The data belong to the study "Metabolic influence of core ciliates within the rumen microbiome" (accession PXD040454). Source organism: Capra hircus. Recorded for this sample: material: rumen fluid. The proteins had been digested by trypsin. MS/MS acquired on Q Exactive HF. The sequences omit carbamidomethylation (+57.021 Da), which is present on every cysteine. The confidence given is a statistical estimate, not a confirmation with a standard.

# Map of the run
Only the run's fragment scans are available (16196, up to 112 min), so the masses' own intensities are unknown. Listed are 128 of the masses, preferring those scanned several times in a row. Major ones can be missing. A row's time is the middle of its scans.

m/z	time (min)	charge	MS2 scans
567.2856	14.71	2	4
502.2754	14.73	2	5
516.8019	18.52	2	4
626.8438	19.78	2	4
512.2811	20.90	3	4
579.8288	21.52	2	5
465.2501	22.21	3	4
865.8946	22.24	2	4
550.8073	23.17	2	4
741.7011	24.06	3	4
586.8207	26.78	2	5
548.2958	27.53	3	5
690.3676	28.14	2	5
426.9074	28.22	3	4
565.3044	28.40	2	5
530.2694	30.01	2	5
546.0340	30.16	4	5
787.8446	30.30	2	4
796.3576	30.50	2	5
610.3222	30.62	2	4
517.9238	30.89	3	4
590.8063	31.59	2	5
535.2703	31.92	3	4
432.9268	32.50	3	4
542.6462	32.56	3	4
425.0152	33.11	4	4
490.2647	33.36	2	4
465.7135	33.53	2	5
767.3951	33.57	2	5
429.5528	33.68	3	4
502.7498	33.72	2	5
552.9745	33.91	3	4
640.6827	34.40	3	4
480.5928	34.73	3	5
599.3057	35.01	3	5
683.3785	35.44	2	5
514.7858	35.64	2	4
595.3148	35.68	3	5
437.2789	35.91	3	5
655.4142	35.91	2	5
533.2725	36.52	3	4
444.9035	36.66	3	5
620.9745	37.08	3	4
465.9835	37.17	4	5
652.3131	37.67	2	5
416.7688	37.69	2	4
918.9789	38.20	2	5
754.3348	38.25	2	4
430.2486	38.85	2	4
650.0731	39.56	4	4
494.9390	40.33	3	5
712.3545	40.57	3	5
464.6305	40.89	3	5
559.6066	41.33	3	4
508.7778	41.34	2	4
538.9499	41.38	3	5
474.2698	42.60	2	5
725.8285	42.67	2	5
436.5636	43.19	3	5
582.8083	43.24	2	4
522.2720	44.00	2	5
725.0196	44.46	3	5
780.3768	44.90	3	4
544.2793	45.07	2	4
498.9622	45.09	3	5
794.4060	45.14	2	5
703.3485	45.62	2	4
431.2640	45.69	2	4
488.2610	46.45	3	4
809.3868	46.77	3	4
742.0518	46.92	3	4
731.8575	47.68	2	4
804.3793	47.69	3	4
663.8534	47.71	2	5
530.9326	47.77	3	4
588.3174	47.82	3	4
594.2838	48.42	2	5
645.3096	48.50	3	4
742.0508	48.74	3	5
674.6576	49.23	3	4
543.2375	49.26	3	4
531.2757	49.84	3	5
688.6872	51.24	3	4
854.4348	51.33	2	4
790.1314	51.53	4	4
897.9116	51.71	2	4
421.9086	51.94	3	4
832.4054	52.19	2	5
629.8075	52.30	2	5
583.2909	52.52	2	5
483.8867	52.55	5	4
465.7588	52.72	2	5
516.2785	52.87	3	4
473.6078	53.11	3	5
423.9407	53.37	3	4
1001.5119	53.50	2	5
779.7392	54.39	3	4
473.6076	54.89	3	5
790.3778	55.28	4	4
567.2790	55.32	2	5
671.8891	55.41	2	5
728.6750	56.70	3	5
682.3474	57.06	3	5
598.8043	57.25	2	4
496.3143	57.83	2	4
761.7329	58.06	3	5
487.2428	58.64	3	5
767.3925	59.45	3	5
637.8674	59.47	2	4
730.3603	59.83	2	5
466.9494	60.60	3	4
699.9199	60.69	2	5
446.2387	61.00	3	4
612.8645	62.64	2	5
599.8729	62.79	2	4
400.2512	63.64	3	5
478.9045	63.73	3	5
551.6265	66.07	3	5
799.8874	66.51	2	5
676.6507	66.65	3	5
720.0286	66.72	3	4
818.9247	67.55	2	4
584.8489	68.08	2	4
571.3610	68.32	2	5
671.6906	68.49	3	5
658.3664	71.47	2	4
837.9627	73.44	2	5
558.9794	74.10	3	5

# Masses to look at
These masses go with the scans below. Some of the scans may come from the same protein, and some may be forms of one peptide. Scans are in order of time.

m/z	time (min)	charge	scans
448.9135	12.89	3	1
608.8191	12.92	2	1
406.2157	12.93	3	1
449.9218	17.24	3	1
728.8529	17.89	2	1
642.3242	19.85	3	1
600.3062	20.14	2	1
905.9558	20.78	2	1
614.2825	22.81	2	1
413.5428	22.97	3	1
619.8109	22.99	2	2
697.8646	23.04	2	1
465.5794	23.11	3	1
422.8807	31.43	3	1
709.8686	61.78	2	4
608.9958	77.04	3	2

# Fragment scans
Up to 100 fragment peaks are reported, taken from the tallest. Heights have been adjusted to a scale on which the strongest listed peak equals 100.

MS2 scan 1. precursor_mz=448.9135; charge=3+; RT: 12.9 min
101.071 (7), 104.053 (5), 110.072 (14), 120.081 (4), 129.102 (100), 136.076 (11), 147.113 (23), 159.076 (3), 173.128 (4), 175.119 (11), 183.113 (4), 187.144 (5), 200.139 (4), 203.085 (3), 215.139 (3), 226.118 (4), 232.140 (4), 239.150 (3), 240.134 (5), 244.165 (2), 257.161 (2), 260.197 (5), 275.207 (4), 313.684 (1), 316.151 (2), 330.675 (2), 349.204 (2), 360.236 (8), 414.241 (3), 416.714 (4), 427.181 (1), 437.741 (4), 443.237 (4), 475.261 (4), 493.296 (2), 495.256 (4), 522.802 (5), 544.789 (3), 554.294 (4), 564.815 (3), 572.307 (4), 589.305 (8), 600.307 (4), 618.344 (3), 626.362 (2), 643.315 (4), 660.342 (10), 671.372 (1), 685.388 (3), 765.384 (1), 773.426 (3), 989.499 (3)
Matched peaks: {"imm Q": 101.07, "b2-H2O^2": 120.08, "y1": 175.12, "y2": 232.14, "b2-H2O": 239.15, "b2-NH3": 240.13, "b2": 257.16, "internal-VDT": 316.15, "y6^2": 330.68, "y3": 360.24, "y8^2": 437.74, "p-NH3^3": 443.24, "y4": 475.26, "y9^2": 495.26, "y10^2": 544.79, "b5-H2O": 554.29, "b5": 572.31, "y5": 589.31, "y11-NH3^2": 600.31, "y6-NH3": 643.32, "y6": 660.34, "b6": 685.39, "y7": 773.43, "y9": 989.50}
Match: KQVDTLANDKGR
Conf.: very high

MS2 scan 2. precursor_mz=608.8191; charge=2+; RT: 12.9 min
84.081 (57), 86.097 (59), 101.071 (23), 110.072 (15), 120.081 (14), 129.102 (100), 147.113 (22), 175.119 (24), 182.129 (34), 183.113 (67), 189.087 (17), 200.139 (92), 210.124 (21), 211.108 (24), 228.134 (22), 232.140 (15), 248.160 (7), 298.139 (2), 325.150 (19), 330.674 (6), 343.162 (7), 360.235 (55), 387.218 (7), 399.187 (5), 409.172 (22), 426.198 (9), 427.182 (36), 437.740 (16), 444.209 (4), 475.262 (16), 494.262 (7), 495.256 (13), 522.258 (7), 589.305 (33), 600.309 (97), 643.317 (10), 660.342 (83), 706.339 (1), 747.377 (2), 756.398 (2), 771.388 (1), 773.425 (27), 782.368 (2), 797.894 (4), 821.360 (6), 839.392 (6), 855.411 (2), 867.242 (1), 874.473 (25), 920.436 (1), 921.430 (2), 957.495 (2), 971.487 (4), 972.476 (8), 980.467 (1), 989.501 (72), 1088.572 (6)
Against scan 1, this peptide measures about 128.10 Da lighter. Recurring here: that scan's y4, y5, y6, y6^2, y7, y8^2, y9 and y9^2. Shifted by that mass: that scan's b5 to 444.21 (b4 here).
Matched peaks: {"imm K-NH3": 84.08, "imm L/I": 86.10, "a1": 101.07, "y1": 175.12, "a2": 200.14, "b2-H2O": 210.12, "b2-NH3": 211.11, "b2": 228.13, "y2": 232.14, "b3-H2O": 325.15, "y6^2": 330.67, "b3": 343.16, "y3": 360.24, "y7^2": 387.22, "b4-H2O": 426.20, "b4-NH3": 427.18, "y8^2": 437.74, "b4": 444.21, "y4": 475.26, "y9^2": 495.26, "y5": 589.31, "p-NH3^2": 600.31, "y6-NH3": 643.32, "y6": 660.34, "y7-NH3": 756.40, "y7": 773.43, "b8-H2O": 839.39, "y8": 874.47, "y9-H2O": 971.49, "y9-NH3": 972.48, "y9": 989.50, "y10": 1088.57}
Match: QVDTLANDKGR
Conf.: very high

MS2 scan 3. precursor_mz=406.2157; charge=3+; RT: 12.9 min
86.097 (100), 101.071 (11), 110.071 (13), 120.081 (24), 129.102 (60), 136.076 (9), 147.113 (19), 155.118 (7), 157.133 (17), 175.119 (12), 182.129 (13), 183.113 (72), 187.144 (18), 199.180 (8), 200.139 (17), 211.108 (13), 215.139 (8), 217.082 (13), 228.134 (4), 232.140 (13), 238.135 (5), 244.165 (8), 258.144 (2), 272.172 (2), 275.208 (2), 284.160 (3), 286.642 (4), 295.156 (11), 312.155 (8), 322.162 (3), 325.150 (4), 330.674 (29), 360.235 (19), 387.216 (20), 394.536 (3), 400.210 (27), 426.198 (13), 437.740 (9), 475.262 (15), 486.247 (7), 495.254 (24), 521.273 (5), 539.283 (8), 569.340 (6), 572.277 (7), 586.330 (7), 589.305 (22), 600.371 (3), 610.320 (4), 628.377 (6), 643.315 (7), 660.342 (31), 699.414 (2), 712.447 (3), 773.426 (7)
Same neutral mass as scan 2, in a different charge state and at about the same time. Recurring here: scan 2's y4, y5, y6, y6^2, y7, y7^2, y8^2 and y9^2.
Matched peaks: {"imm L/I": 86.10, "a1": 101.07, "y1": 175.12, "internal-TL-CO": 187.14, "a2": 200.14, "b2-NH3": 211.11, "internal-TL": 215.14, "internal-DT": 217.08, "b2": 228.13, "y2": 232.14, "y4^2": 238.14, "y5-NH3^2": 286.64, "y5^2": 295.16, "y6-NH3^2": 322.16, "b3-H2O": 325.15, "y6^2": 330.67, "y3": 360.24, "y7^2": 387.22, "p-H2O^3": 400.21, "b4-H2O": 426.20, "y8^2": 437.74, "y4": 475.26, "y9-H2O^2": 486.25, "y9^2": 495.25, "b5-H2O": 539.28, "y5-NH3": 572.28, "y5": 589.31, "b6-H2O": 610.32, "y6-NH3": 643.32, "y6": 660.34, "y7": 773.43}
Match: QVDTLANDKGR
Conf.: very high

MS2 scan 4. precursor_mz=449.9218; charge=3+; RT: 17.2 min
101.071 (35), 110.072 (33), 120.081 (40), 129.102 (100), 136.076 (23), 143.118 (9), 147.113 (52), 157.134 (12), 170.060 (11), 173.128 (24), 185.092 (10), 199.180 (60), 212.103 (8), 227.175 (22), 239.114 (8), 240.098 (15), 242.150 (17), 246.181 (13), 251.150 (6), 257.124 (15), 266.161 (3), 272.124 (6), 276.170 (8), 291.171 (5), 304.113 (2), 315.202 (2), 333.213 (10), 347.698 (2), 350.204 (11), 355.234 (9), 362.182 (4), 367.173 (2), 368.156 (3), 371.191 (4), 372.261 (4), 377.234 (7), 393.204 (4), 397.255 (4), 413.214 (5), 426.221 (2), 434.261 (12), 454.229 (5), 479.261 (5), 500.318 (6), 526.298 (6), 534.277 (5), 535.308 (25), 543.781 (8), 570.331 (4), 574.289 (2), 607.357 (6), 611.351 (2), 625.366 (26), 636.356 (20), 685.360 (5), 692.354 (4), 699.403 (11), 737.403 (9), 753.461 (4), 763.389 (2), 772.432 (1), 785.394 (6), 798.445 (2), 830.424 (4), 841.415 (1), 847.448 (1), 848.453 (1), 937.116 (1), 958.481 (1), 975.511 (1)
Matched peaks: {"imm Q": 101.07, "y1-H2O": 129.10, "y1": 147.11, "a2": 199.18, "b2": 227.18, "y2": 246.18, "y3-H2O": 315.20, "y3": 333.21, "b3": 355.23, "y4": 434.26, "y5": 535.31, "b5": 611.35, "y6": 636.36, "y7": 737.40, "y8-H2O": 847.45, "y9-H2O": 975.51}
Match: LLQQQTTTTSVK
Conf.: very high

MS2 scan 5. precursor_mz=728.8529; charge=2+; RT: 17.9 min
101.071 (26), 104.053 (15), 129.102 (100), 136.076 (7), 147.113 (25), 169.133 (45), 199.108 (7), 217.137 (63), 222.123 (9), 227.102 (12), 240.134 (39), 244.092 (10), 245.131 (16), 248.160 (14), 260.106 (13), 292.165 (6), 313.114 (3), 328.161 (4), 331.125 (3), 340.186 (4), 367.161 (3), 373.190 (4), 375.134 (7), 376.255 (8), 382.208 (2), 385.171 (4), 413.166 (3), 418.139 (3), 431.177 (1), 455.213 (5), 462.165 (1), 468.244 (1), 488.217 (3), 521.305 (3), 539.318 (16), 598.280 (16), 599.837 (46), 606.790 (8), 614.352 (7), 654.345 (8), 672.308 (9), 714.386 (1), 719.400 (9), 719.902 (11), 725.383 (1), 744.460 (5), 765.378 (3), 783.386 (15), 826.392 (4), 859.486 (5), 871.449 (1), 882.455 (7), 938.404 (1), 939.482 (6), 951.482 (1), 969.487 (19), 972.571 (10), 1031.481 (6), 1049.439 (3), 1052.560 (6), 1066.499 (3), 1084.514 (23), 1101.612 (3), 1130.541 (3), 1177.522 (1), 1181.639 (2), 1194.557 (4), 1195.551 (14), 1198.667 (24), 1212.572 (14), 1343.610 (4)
Matched peaks: {"imm Q": 101.07, "imm M": 104.05, "y1-H2O": 129.10, "imm Y": 136.08, "y1": 147.11, "a2": 217.14, "internal-QD": 244.09, "b2": 245.13, "y2": 248.16, "internal-MQ": 260.11, "internal-YK": 292.17, "internal-QDS-H2O": 313.11, "internal-QDS": 331.13, "b3": 373.19, "internal-MQD": 375.13, "y3": 376.26, "internal-DSVE": 431.18, "internal-MQDS": 462.17, "b4": 488.22, "y4-H2O": 521.31, "y4": 539.32, "y10-NH3^2": 598.28, "y10^2": 606.79, "y5": 654.35, "y11^2": 672.31, "y6-H2O": 765.38, "y6": 783.39, "y7": 882.46, "y8-H2O": 951.48, "y8": 969.49, "y9-H2O": 1066.50, "y9": 1084.51, "y10-H2O": 1194.56, "y10-NH3": 1195.55, "y10": 1212.57, "y11": 1343.61}
Match: IMQDSVEDYKTK
Conf.: very high
Likely co-fragmented peptide: AAGGAVCEQPQEIK, 2+, precursor 729.36. Ions: b5 328.16, y5 614.35, y7 871.45, y8 1031.48

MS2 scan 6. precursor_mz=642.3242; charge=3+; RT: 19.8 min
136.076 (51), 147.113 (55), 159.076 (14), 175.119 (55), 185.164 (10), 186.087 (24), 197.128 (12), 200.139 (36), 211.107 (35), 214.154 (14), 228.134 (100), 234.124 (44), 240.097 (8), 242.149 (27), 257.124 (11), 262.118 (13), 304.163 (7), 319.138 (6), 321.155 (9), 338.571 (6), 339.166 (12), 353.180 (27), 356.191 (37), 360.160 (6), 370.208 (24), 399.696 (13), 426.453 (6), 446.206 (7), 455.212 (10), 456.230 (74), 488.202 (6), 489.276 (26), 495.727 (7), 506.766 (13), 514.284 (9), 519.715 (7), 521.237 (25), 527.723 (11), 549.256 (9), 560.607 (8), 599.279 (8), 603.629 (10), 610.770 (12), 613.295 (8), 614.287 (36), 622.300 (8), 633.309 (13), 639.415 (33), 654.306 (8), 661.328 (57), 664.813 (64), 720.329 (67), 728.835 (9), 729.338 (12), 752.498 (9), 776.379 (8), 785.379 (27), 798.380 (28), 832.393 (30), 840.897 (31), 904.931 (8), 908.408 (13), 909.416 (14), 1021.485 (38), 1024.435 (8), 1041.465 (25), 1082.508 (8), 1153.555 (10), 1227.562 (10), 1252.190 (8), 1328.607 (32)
Matched peaks: {"a2": 200.14, "b2-NH3": 211.11, "internal-QL-CO": 214.15, "b2": 228.13, "internal-QL": 242.15, "internal-QQ": 257.12, "b3-NH3": 339.17, "b3": 356.19, "internal-QQL": 370.21, "y7^2": 399.70, "y8-NH3^2": 455.21, "y4": 489.28, "y9^2": 521.24, "y11^2": 614.29, "y6": 661.33, "y12^2": 664.81, "y13-NH3^2": 720.33, "y13^2": 728.84, "y13^2+i": 729.34, "y14-H2O^2": 776.38, "y14^2": 785.38, "y7": 798.38, "y15-NH3^2": 840.90, "y16-NH3^2": 904.93, "y8-NH3": 909.42, "y9-NH3": 1024.44, "y9": 1041.47, "y11": 1227.56, "y12": 1328.61}
Match: VQQLQTSVDQHGDSLRN
Conf.: very high

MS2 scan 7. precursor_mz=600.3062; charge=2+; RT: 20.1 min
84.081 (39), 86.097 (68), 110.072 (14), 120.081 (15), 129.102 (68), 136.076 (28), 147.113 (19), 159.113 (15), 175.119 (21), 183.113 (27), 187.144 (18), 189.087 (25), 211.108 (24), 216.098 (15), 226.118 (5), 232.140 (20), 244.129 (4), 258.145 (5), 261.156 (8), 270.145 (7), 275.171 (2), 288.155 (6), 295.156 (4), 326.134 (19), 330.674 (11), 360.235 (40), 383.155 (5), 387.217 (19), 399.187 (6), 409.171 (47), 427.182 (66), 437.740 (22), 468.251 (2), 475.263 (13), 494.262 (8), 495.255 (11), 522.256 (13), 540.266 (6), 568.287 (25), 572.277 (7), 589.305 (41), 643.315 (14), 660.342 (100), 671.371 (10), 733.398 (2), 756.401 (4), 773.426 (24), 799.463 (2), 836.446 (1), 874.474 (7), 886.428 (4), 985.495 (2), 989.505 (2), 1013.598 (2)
Against scan 2, this peptide measures about 17.03 Da lighter. Shared peaks include scan 2's y6, y6^2, y7, y7^2, y8, y8^2, y9 and y9^2. Shifted by that mass: scan 2's b2 to 211.11, b3 to 326.13, b4 to 427.18.
Matched peaks: {"imm K-NH3": 84.08, "imm L/I": 86.10, "y1": 175.12, "a2": 183.11, "b2": 211.11, "y2": 232.14, "internal-DK": 244.13, "y5^2": 295.16, "b3": 326.13, "y6^2": 330.67, "y3": 360.24, "y7^2": 387.22, "a4": 399.19, "b4-H2O": 409.17, "b4": 427.18, "y8^2": 437.74, "y4": 475.26, "y9^2": 495.26, "b5-H2O": 522.26, "b5": 540.27, "y5-NH3": 572.28, "y5": 589.31, "y6-NH3": 643.32, "y6": 660.34, "y7-NH3": 756.40, "y7": 773.43, "y8": 874.47, "y9": 989.51}
Match: [-17.0265]-QVDTLANDKGR
Conf.: very high

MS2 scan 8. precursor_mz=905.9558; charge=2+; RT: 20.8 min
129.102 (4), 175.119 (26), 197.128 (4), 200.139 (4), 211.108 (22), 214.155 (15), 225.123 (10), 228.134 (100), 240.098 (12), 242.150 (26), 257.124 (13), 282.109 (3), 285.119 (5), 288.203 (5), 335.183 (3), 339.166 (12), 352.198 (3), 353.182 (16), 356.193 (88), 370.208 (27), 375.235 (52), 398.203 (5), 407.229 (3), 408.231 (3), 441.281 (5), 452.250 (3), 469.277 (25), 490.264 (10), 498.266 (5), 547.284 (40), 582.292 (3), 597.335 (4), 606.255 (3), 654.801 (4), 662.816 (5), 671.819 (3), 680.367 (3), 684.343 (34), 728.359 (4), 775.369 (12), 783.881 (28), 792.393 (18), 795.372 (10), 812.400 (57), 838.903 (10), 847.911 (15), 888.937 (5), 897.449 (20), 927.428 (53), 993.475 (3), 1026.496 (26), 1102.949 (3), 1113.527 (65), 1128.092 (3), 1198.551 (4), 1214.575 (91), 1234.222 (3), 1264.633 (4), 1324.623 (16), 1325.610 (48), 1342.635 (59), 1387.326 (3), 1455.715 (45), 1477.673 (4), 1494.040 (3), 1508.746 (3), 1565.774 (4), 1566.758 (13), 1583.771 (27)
Against scan 6, the neutral mass is about 114.05 Da lighter. Recurring here: scan 6's b2 and b3. Shifted by that mass: that scan's y6 to 547.28 (y5 here), y7 to 684.34 (y6 here), y9 to 927.43 (y8 here), y11 to 1113.53 (y10 here), y12 to 1214.58 (y11 here).
Matched peaks: {"y1": 175.12, "a2": 200.14, "b2-NH3": 211.11, "internal-QL-CO": 214.16, "b2": 228.13, "internal-QL": 242.15, "internal-QQ": 257.12, "y2": 288.20, "b3-NH3": 339.17, "b3": 356.19, "internal-QQL": 370.21, "y3": 375.24, "a4": 441.28, "b4-NH3": 452.25, "b4": 469.28, "y4": 490.26, "internal-QQLQ": 498.27, "y5": 547.28, "b5": 597.34, "y12-H2O^2": 662.82, "y12^2": 671.82, "b6-H2O": 680.37, "y6": 684.34, "y13^2": 728.36, "y14-NH3^2": 783.88, "y14^2": 792.39, "y7-NH3": 795.37, "y7": 812.40, "y15-NH3^2": 847.91, "p-NH3^2": 897.45, "y8": 927.43, "y9": 1026.50, "y10": 1113.53, "y11": 1214.58, "b11": 1264.63, "y12-H2O": 1324.62, "y12-NH3": 1325.61, "y12": 1342.64, "y13": 1455.72, "y14-H2O": 1565.77, "y14-NH3": 1566.76, "y14": 1583.77}
Match: VQQLQTSVDQHGDSLR
Conf.: very high

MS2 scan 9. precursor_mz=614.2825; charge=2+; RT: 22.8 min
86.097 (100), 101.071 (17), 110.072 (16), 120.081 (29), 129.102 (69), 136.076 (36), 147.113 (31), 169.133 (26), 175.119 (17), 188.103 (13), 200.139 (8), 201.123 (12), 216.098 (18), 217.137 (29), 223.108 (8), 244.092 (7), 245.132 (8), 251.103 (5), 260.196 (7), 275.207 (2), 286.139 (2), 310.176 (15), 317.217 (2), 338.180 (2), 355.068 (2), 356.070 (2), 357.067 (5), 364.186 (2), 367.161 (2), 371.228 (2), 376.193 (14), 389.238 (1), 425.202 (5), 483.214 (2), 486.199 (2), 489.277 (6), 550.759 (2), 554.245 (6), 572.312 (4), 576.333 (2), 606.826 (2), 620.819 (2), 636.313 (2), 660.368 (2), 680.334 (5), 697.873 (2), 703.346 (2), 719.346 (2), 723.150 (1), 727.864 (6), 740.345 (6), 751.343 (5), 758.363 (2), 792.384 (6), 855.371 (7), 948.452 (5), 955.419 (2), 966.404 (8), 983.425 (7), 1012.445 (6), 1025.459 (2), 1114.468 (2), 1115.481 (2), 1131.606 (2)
Relative to scan 5, the neutral mass is about 229.14 Da lighter. Shared peaks include that scan's b2 and y1. Shifted by that mass: that scan's y4 to 310.18 (y2 here), y5 to 425.20 (y3 here), y6 to 554.25 (y4 here), y8 to 740.35 (y6 here), y9 to 855.37 (y7 here).
Matched peaks: {"imm L/I": 86.10, "imm Q": 101.07, "y1-H2O": 129.10, "imm Y": 136.08, "y1": 147.11, "internal-QD-CO": 216.10, "a2": 217.14, "internal-QD": 244.09, "b2": 245.13, "y2": 310.18, "y3": 425.20, "y8-H2O^2": 483.21, "y4": 554.25, "y6": 740.35, "y7": 855.37, "y8-NH3": 966.40, "y8": 983.43, "y9": 1114.47}
Match: IMQDSVEDYK
Conf.: very high

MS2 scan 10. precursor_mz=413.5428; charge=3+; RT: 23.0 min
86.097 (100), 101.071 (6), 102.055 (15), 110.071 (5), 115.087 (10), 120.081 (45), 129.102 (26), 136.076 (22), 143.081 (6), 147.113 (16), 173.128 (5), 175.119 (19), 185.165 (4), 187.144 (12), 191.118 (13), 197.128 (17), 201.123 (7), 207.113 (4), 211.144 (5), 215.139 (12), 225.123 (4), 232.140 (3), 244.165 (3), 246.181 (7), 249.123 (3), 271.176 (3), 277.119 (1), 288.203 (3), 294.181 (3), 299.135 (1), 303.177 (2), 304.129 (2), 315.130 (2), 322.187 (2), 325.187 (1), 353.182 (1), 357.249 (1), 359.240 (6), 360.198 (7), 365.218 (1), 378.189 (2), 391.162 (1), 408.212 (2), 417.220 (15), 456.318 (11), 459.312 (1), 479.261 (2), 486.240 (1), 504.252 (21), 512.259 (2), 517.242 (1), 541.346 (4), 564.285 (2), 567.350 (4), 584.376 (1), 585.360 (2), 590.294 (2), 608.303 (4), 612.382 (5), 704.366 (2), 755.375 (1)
Matched peaks: {"imm L/I": 86.10, "a2": 115.09, "imm F": 120.08, "b2": 143.08, "internal-SI-CO": 173.13, "y1": 175.12, "internal-SI": 201.12, "y2": 232.14, "y3": 303.18, "y4": 360.20, "y5": 417.22, "y6-H2O": 486.24, "y6": 504.25, "b6-H2O": 517.24, "y8": 704.37}
Match: AAFSSASISGGAGR
Conf.: very high

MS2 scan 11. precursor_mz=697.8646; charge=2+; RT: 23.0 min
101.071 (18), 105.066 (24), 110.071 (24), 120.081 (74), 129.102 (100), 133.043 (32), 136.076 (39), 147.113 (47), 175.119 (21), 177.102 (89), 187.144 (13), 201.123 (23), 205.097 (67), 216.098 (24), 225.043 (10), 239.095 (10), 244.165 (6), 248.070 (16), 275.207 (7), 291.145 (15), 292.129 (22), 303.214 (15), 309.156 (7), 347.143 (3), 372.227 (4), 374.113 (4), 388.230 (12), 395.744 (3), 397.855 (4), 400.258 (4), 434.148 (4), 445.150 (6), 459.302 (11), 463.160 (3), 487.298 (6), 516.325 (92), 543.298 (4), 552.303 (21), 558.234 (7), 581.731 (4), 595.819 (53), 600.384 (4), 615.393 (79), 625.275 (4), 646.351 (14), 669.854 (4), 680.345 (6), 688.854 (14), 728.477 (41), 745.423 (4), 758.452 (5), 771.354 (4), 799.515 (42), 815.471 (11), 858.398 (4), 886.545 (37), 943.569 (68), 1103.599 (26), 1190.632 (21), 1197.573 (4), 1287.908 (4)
Matched peaks: {"imm F": 120.08, "y1-H2O": 129.10, "imm C(cam)": 133.04, "y1": 147.11, "a2": 177.10, "b2": 205.10, "internal-GSA": 216.10, "internal-SC": 248.07, "b3": 292.13, "y2": 303.21, "y8^2": 400.26, "b4-H2O": 434.15, "y4": 459.30, "y5": 516.33, "y11-H2O^2": 543.30, "y11^2": 552.30, "y12^2": 595.82, "y6": 615.39, "p-H2O^2": 688.85, "y7": 728.48, "y8": 799.52, "y9": 886.55, "y10": 943.57, "y11": 1103.60, "y12": 1190.63}
Match: GFSCGSAIVGGVRK
Conf.: very high

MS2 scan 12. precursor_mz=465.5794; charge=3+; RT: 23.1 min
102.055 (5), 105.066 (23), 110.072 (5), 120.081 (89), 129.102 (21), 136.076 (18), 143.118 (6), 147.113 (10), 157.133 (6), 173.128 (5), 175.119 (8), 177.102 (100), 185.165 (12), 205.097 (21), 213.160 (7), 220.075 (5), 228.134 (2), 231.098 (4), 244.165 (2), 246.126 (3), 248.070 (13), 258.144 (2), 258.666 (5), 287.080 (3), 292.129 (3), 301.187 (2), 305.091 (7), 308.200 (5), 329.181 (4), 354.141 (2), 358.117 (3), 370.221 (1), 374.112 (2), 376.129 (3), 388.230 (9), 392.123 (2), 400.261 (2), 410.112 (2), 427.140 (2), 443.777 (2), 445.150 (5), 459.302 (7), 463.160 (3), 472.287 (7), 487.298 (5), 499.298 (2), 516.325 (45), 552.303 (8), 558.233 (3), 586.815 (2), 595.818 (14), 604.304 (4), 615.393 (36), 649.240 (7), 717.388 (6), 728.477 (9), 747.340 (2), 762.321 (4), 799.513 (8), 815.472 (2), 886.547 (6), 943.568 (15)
The same neutral mass as scan 11, in a different charge state and at about the same time. Shared peaks include scan 11's y6, y7, y8, y8^2, y9, y10, y11^2 and y12^2.
Matched peaks: {"imm F": 120.08, "y1-H2O": 129.10, "y1": 147.11, "a2": 177.10, "internal-IV-CO": 185.17, "b2": 205.10, "internal-IV": 213.16, "internal-SC-CO": 220.08, "internal-SC": 248.07, "y5^2": 258.67, "internal-SCG-H2O": 287.08, "b3": 292.13, "internal-SCG": 305.09, "y6^2": 308.20, "internal-GSAI": 329.18, "internal-GGVR": 370.22, "internal-CGSA": 376.13, "internal-SCGS": 392.12, "y8^2": 400.26, "y9^2": 443.78, "y4": 459.30, "y10^2": 472.29, "y5-NH3": 499.30, "y5": 516.33, "y11^2": 552.30, "y12-H2O^2": 586.82, "y12^2": 595.82, "y6": 615.39, "b7-H2O": 649.24, "y7": 728.48, "b8-H2O": 762.32, "y8": 799.51, "y9": 886.55, "y10": 943.57}
Match: GFSCGSAIVGGVRK
Conf.: very high

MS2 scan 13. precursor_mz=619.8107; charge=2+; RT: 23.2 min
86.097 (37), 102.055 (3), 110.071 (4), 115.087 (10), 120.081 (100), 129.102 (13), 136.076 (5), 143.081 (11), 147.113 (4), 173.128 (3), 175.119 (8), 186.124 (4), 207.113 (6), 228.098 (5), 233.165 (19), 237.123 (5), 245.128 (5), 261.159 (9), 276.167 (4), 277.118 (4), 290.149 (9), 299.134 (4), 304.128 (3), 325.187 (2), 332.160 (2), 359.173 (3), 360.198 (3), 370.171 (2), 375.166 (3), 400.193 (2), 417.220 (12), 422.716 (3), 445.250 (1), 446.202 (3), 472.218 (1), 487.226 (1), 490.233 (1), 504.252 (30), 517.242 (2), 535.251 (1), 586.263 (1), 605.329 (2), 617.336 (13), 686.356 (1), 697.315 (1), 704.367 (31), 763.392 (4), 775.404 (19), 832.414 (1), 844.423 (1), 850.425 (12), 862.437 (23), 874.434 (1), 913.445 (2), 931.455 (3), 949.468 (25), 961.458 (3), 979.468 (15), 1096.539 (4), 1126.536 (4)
The same neutral mass as scan 10, in a different charge state and at about the same time. The peaks in common include that scan's b2, y1, y4, y5, y6 and y8.
Matched peaks: {"imm L/I": 86.10, "a2": 115.09, "imm F": 120.08, "b2": 143.08, "y1": 175.12, "b3": 290.15, "b4-H2O": 359.17, "y4": 360.20, "y5-NH3": 400.19, "y5": 417.22, "y10-H2O^2": 422.72, "b5-H2O": 446.20, "y6-NH3": 487.23, "y6": 504.25, "b6-H2O": 517.24, "b6": 535.25, "y7": 617.34, "y8-H2O": 686.36, "y8": 704.37, "y9": 775.40, "y10-H2O": 844.42, "y10": 862.44, "y11-H2O": 931.46, "y11": 949.47, "y12": 1096.54}
Match: AAFSSASISGGAGR
Conf.: very high

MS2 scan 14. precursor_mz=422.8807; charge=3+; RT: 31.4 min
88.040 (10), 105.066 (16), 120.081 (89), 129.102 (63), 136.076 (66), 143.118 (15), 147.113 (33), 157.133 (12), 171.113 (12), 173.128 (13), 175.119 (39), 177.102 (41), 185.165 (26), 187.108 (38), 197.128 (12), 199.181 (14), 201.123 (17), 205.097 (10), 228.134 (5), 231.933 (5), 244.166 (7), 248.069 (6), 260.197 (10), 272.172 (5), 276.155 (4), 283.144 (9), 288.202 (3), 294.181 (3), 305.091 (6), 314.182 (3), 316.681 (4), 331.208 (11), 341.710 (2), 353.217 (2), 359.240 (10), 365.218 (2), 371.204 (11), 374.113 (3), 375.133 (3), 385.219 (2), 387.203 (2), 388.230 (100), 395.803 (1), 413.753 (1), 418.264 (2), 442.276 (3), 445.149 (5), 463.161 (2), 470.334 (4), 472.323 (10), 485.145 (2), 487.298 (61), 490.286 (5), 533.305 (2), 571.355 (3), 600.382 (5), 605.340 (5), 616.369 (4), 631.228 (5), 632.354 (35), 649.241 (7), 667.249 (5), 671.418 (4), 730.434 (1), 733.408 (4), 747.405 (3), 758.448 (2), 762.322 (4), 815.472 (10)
Against scan 11, this peptide measures about 128.09 Da lighter. The peaks in common include scan 11's b2. Shifted by that mass: scan 11's y2 to 175.12 (y1 here), y4 to 331.21 (y3 here), y5 to 388.23 (y4 here), y6 to 487.30 (y5 here), y7 to 600.38 (y6 here).
Matched peaks: {"imm F": 120.08, "y1": 175.12, "a2": 177.10, "b2": 205.10, "internal-SC": 248.07, "internal-SCG": 305.09, "y3-NH3": 314.18, "y3": 331.21, "y4-NH3": 371.20, "y4": 388.23, "y5": 487.30, "y6": 600.38, "b7-H2O": 649.24, "b7": 667.25, "y7": 671.42, "y8": 758.45, "b8-H2O": 762.32, "y9": 815.47}
Match: GFSCGSAIVGGVR
Conf.: very high

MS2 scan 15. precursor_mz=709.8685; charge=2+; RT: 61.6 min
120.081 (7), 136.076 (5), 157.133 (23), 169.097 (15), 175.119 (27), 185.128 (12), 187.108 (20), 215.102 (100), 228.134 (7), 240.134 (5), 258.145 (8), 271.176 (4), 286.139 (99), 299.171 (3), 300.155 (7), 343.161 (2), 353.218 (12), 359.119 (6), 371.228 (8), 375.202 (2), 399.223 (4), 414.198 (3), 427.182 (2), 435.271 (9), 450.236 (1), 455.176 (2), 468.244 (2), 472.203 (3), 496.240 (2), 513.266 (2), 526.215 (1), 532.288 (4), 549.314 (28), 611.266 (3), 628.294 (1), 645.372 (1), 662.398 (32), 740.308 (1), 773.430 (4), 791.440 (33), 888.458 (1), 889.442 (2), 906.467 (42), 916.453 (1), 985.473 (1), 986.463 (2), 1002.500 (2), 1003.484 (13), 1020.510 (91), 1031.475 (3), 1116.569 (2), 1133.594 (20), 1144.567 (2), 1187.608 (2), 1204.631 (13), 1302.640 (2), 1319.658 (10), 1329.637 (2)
Matched peaks: {"imm F": 120.08, "internal-AL-CO": 157.13, "y1": 175.12, "internal-AL": 185.13, "a2": 187.11, "b2": 215.10, "internal-LN": 228.13, "a3": 258.15, "y2-NH3": 271.18, "b3": 286.14, "internal-ALN": 299.17, "internal-DAL": 300.16, "internal-LND": 343.16, "internal-NDE": 359.12, "a4": 371.23, "internal-INF": 375.20, "b4": 399.22, "internal-DALN": 414.20, "y3": 435.27, "internal-LNDE": 472.20, "b5-NH3": 496.24, "b5": 513.27, "y4-NH3": 532.29, "y4": 549.31, "b6-NH3": 611.27, "b6": 628.29, "y5-NH3": 645.37, "y5": 662.40, "b7-NH3": 740.31, "y6-H2O": 773.43, "y6": 791.44, "y7-H2O": 888.46, "y7-NH3": 889.44, "y7": 906.47, "y8-H2O": 1002.50, "y8-NH3": 1003.48, "y8": 1020.51, "y9-NH3": 1116.57, "y9": 1133.59, "y10-NH3": 1187.61, "y10": 1204.63, "y11-NH3": 1302.64, "y11": 1319.66}
Match: VDALNDEINFLR
Conf.: very high

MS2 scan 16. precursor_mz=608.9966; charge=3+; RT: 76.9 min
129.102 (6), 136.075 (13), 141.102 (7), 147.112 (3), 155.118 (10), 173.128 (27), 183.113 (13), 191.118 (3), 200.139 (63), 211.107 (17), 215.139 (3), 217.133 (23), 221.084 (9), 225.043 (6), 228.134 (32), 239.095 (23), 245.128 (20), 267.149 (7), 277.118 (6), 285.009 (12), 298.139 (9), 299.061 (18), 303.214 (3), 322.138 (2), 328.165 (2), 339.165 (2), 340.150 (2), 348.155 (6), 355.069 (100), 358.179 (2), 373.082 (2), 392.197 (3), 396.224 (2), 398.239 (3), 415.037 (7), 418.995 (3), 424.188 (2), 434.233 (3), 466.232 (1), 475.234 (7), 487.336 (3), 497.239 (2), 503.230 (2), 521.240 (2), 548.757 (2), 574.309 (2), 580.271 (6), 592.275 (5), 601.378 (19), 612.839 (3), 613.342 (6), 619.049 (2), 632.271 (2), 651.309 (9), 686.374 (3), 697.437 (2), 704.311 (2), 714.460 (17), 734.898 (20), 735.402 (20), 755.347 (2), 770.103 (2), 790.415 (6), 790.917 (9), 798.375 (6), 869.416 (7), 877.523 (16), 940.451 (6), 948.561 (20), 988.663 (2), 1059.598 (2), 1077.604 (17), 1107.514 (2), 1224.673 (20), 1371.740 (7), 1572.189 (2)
Matched peaks: {"y1-H2O": 129.10, "imm Y": 136.08, "y1": 147.11, "a2": 200.14, "b2-NH3": 211.11, "internal-PF-CO": 217.13, "b2": 228.13, "internal-PF": 245.13, "internal-FE": 277.12, "y2": 303.21, "b3-H2O": 339.17, "b3-NH3": 340.15, "internal-FEA": 348.16, "internal-PFF": 392.20, "internal-FFE": 424.19, "y4": 487.34, "internal-EPFF": 521.24, "internal-PFFEA": 592.28, "y5": 601.38, "y10^2": 612.84, "y11^2": 686.37, "y6-NH3": 697.44, "y6": 714.46, "y12^2": 734.90, "y12^2+i": 735.40, "y13-H2O^2": 790.42, "y13-H2O^2+i": 790.92, "y7": 877.52, "y8": 948.56, "y9-H2O": 1059.60, "y9": 1077.60, "y10": 1224.67, "y11": 1371.74}
Match: NLEPFFEAYLNALRK
Conf.: very high

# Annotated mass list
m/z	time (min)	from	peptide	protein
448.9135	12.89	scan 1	KQVDTLANDKGR	KRT4 (or a close relative)
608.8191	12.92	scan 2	QVDTLANDKGR	KRT4 (or a close relative)
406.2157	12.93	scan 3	QVDTLANDKGR	KRT4 (or a close relative)
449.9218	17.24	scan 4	LLQQQTTTTSVK	KRT4 (or a close relative)
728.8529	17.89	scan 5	IMQDSVEDYKTK	KRT4 (or a close relative)
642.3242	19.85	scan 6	VQQLQTSVDQHGDSLRN	KRT4 (or a close relative)
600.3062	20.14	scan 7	[-17.0265]-QVDTLANDKGR	KRT4 (or a close relative)
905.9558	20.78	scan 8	VQQLQTSVDQHGDSLR	KRT4 (or a close relative)
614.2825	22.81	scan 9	IMQDSVEDYK	KRT4 (or a close relative)
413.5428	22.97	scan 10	AAFSSASISGGAGR	KRT4 (or a close relative)
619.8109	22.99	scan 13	AAFSSASISGGAGR	KRT4 (or a close relative)
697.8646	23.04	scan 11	GFSCGSAIVGGVRK	KRT4 (or a close relative)
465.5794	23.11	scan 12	GFSCGSAIVGGVRK	KRT4 (or a close relative)
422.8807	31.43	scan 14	GFSCGSAIVGGVR	KRT4 (or a close relative)
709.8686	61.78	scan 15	VDALNDEINFLR	KRT4 (or a close relative)
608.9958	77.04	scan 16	NLEPFFEAYLNALRK	KRT4 (or a close relative)

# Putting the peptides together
- Scans 1, 2, 3, 4, 5, 6, 7, 8, 9, 10, 11, 12, 13, 14, 15 and 16: 12 peptides of Keratin 4 (KRT4, A0A452G800). These scans cover residues 14-41, 187-224, 231-242, 278-289 and 350-366 of its 555 residues.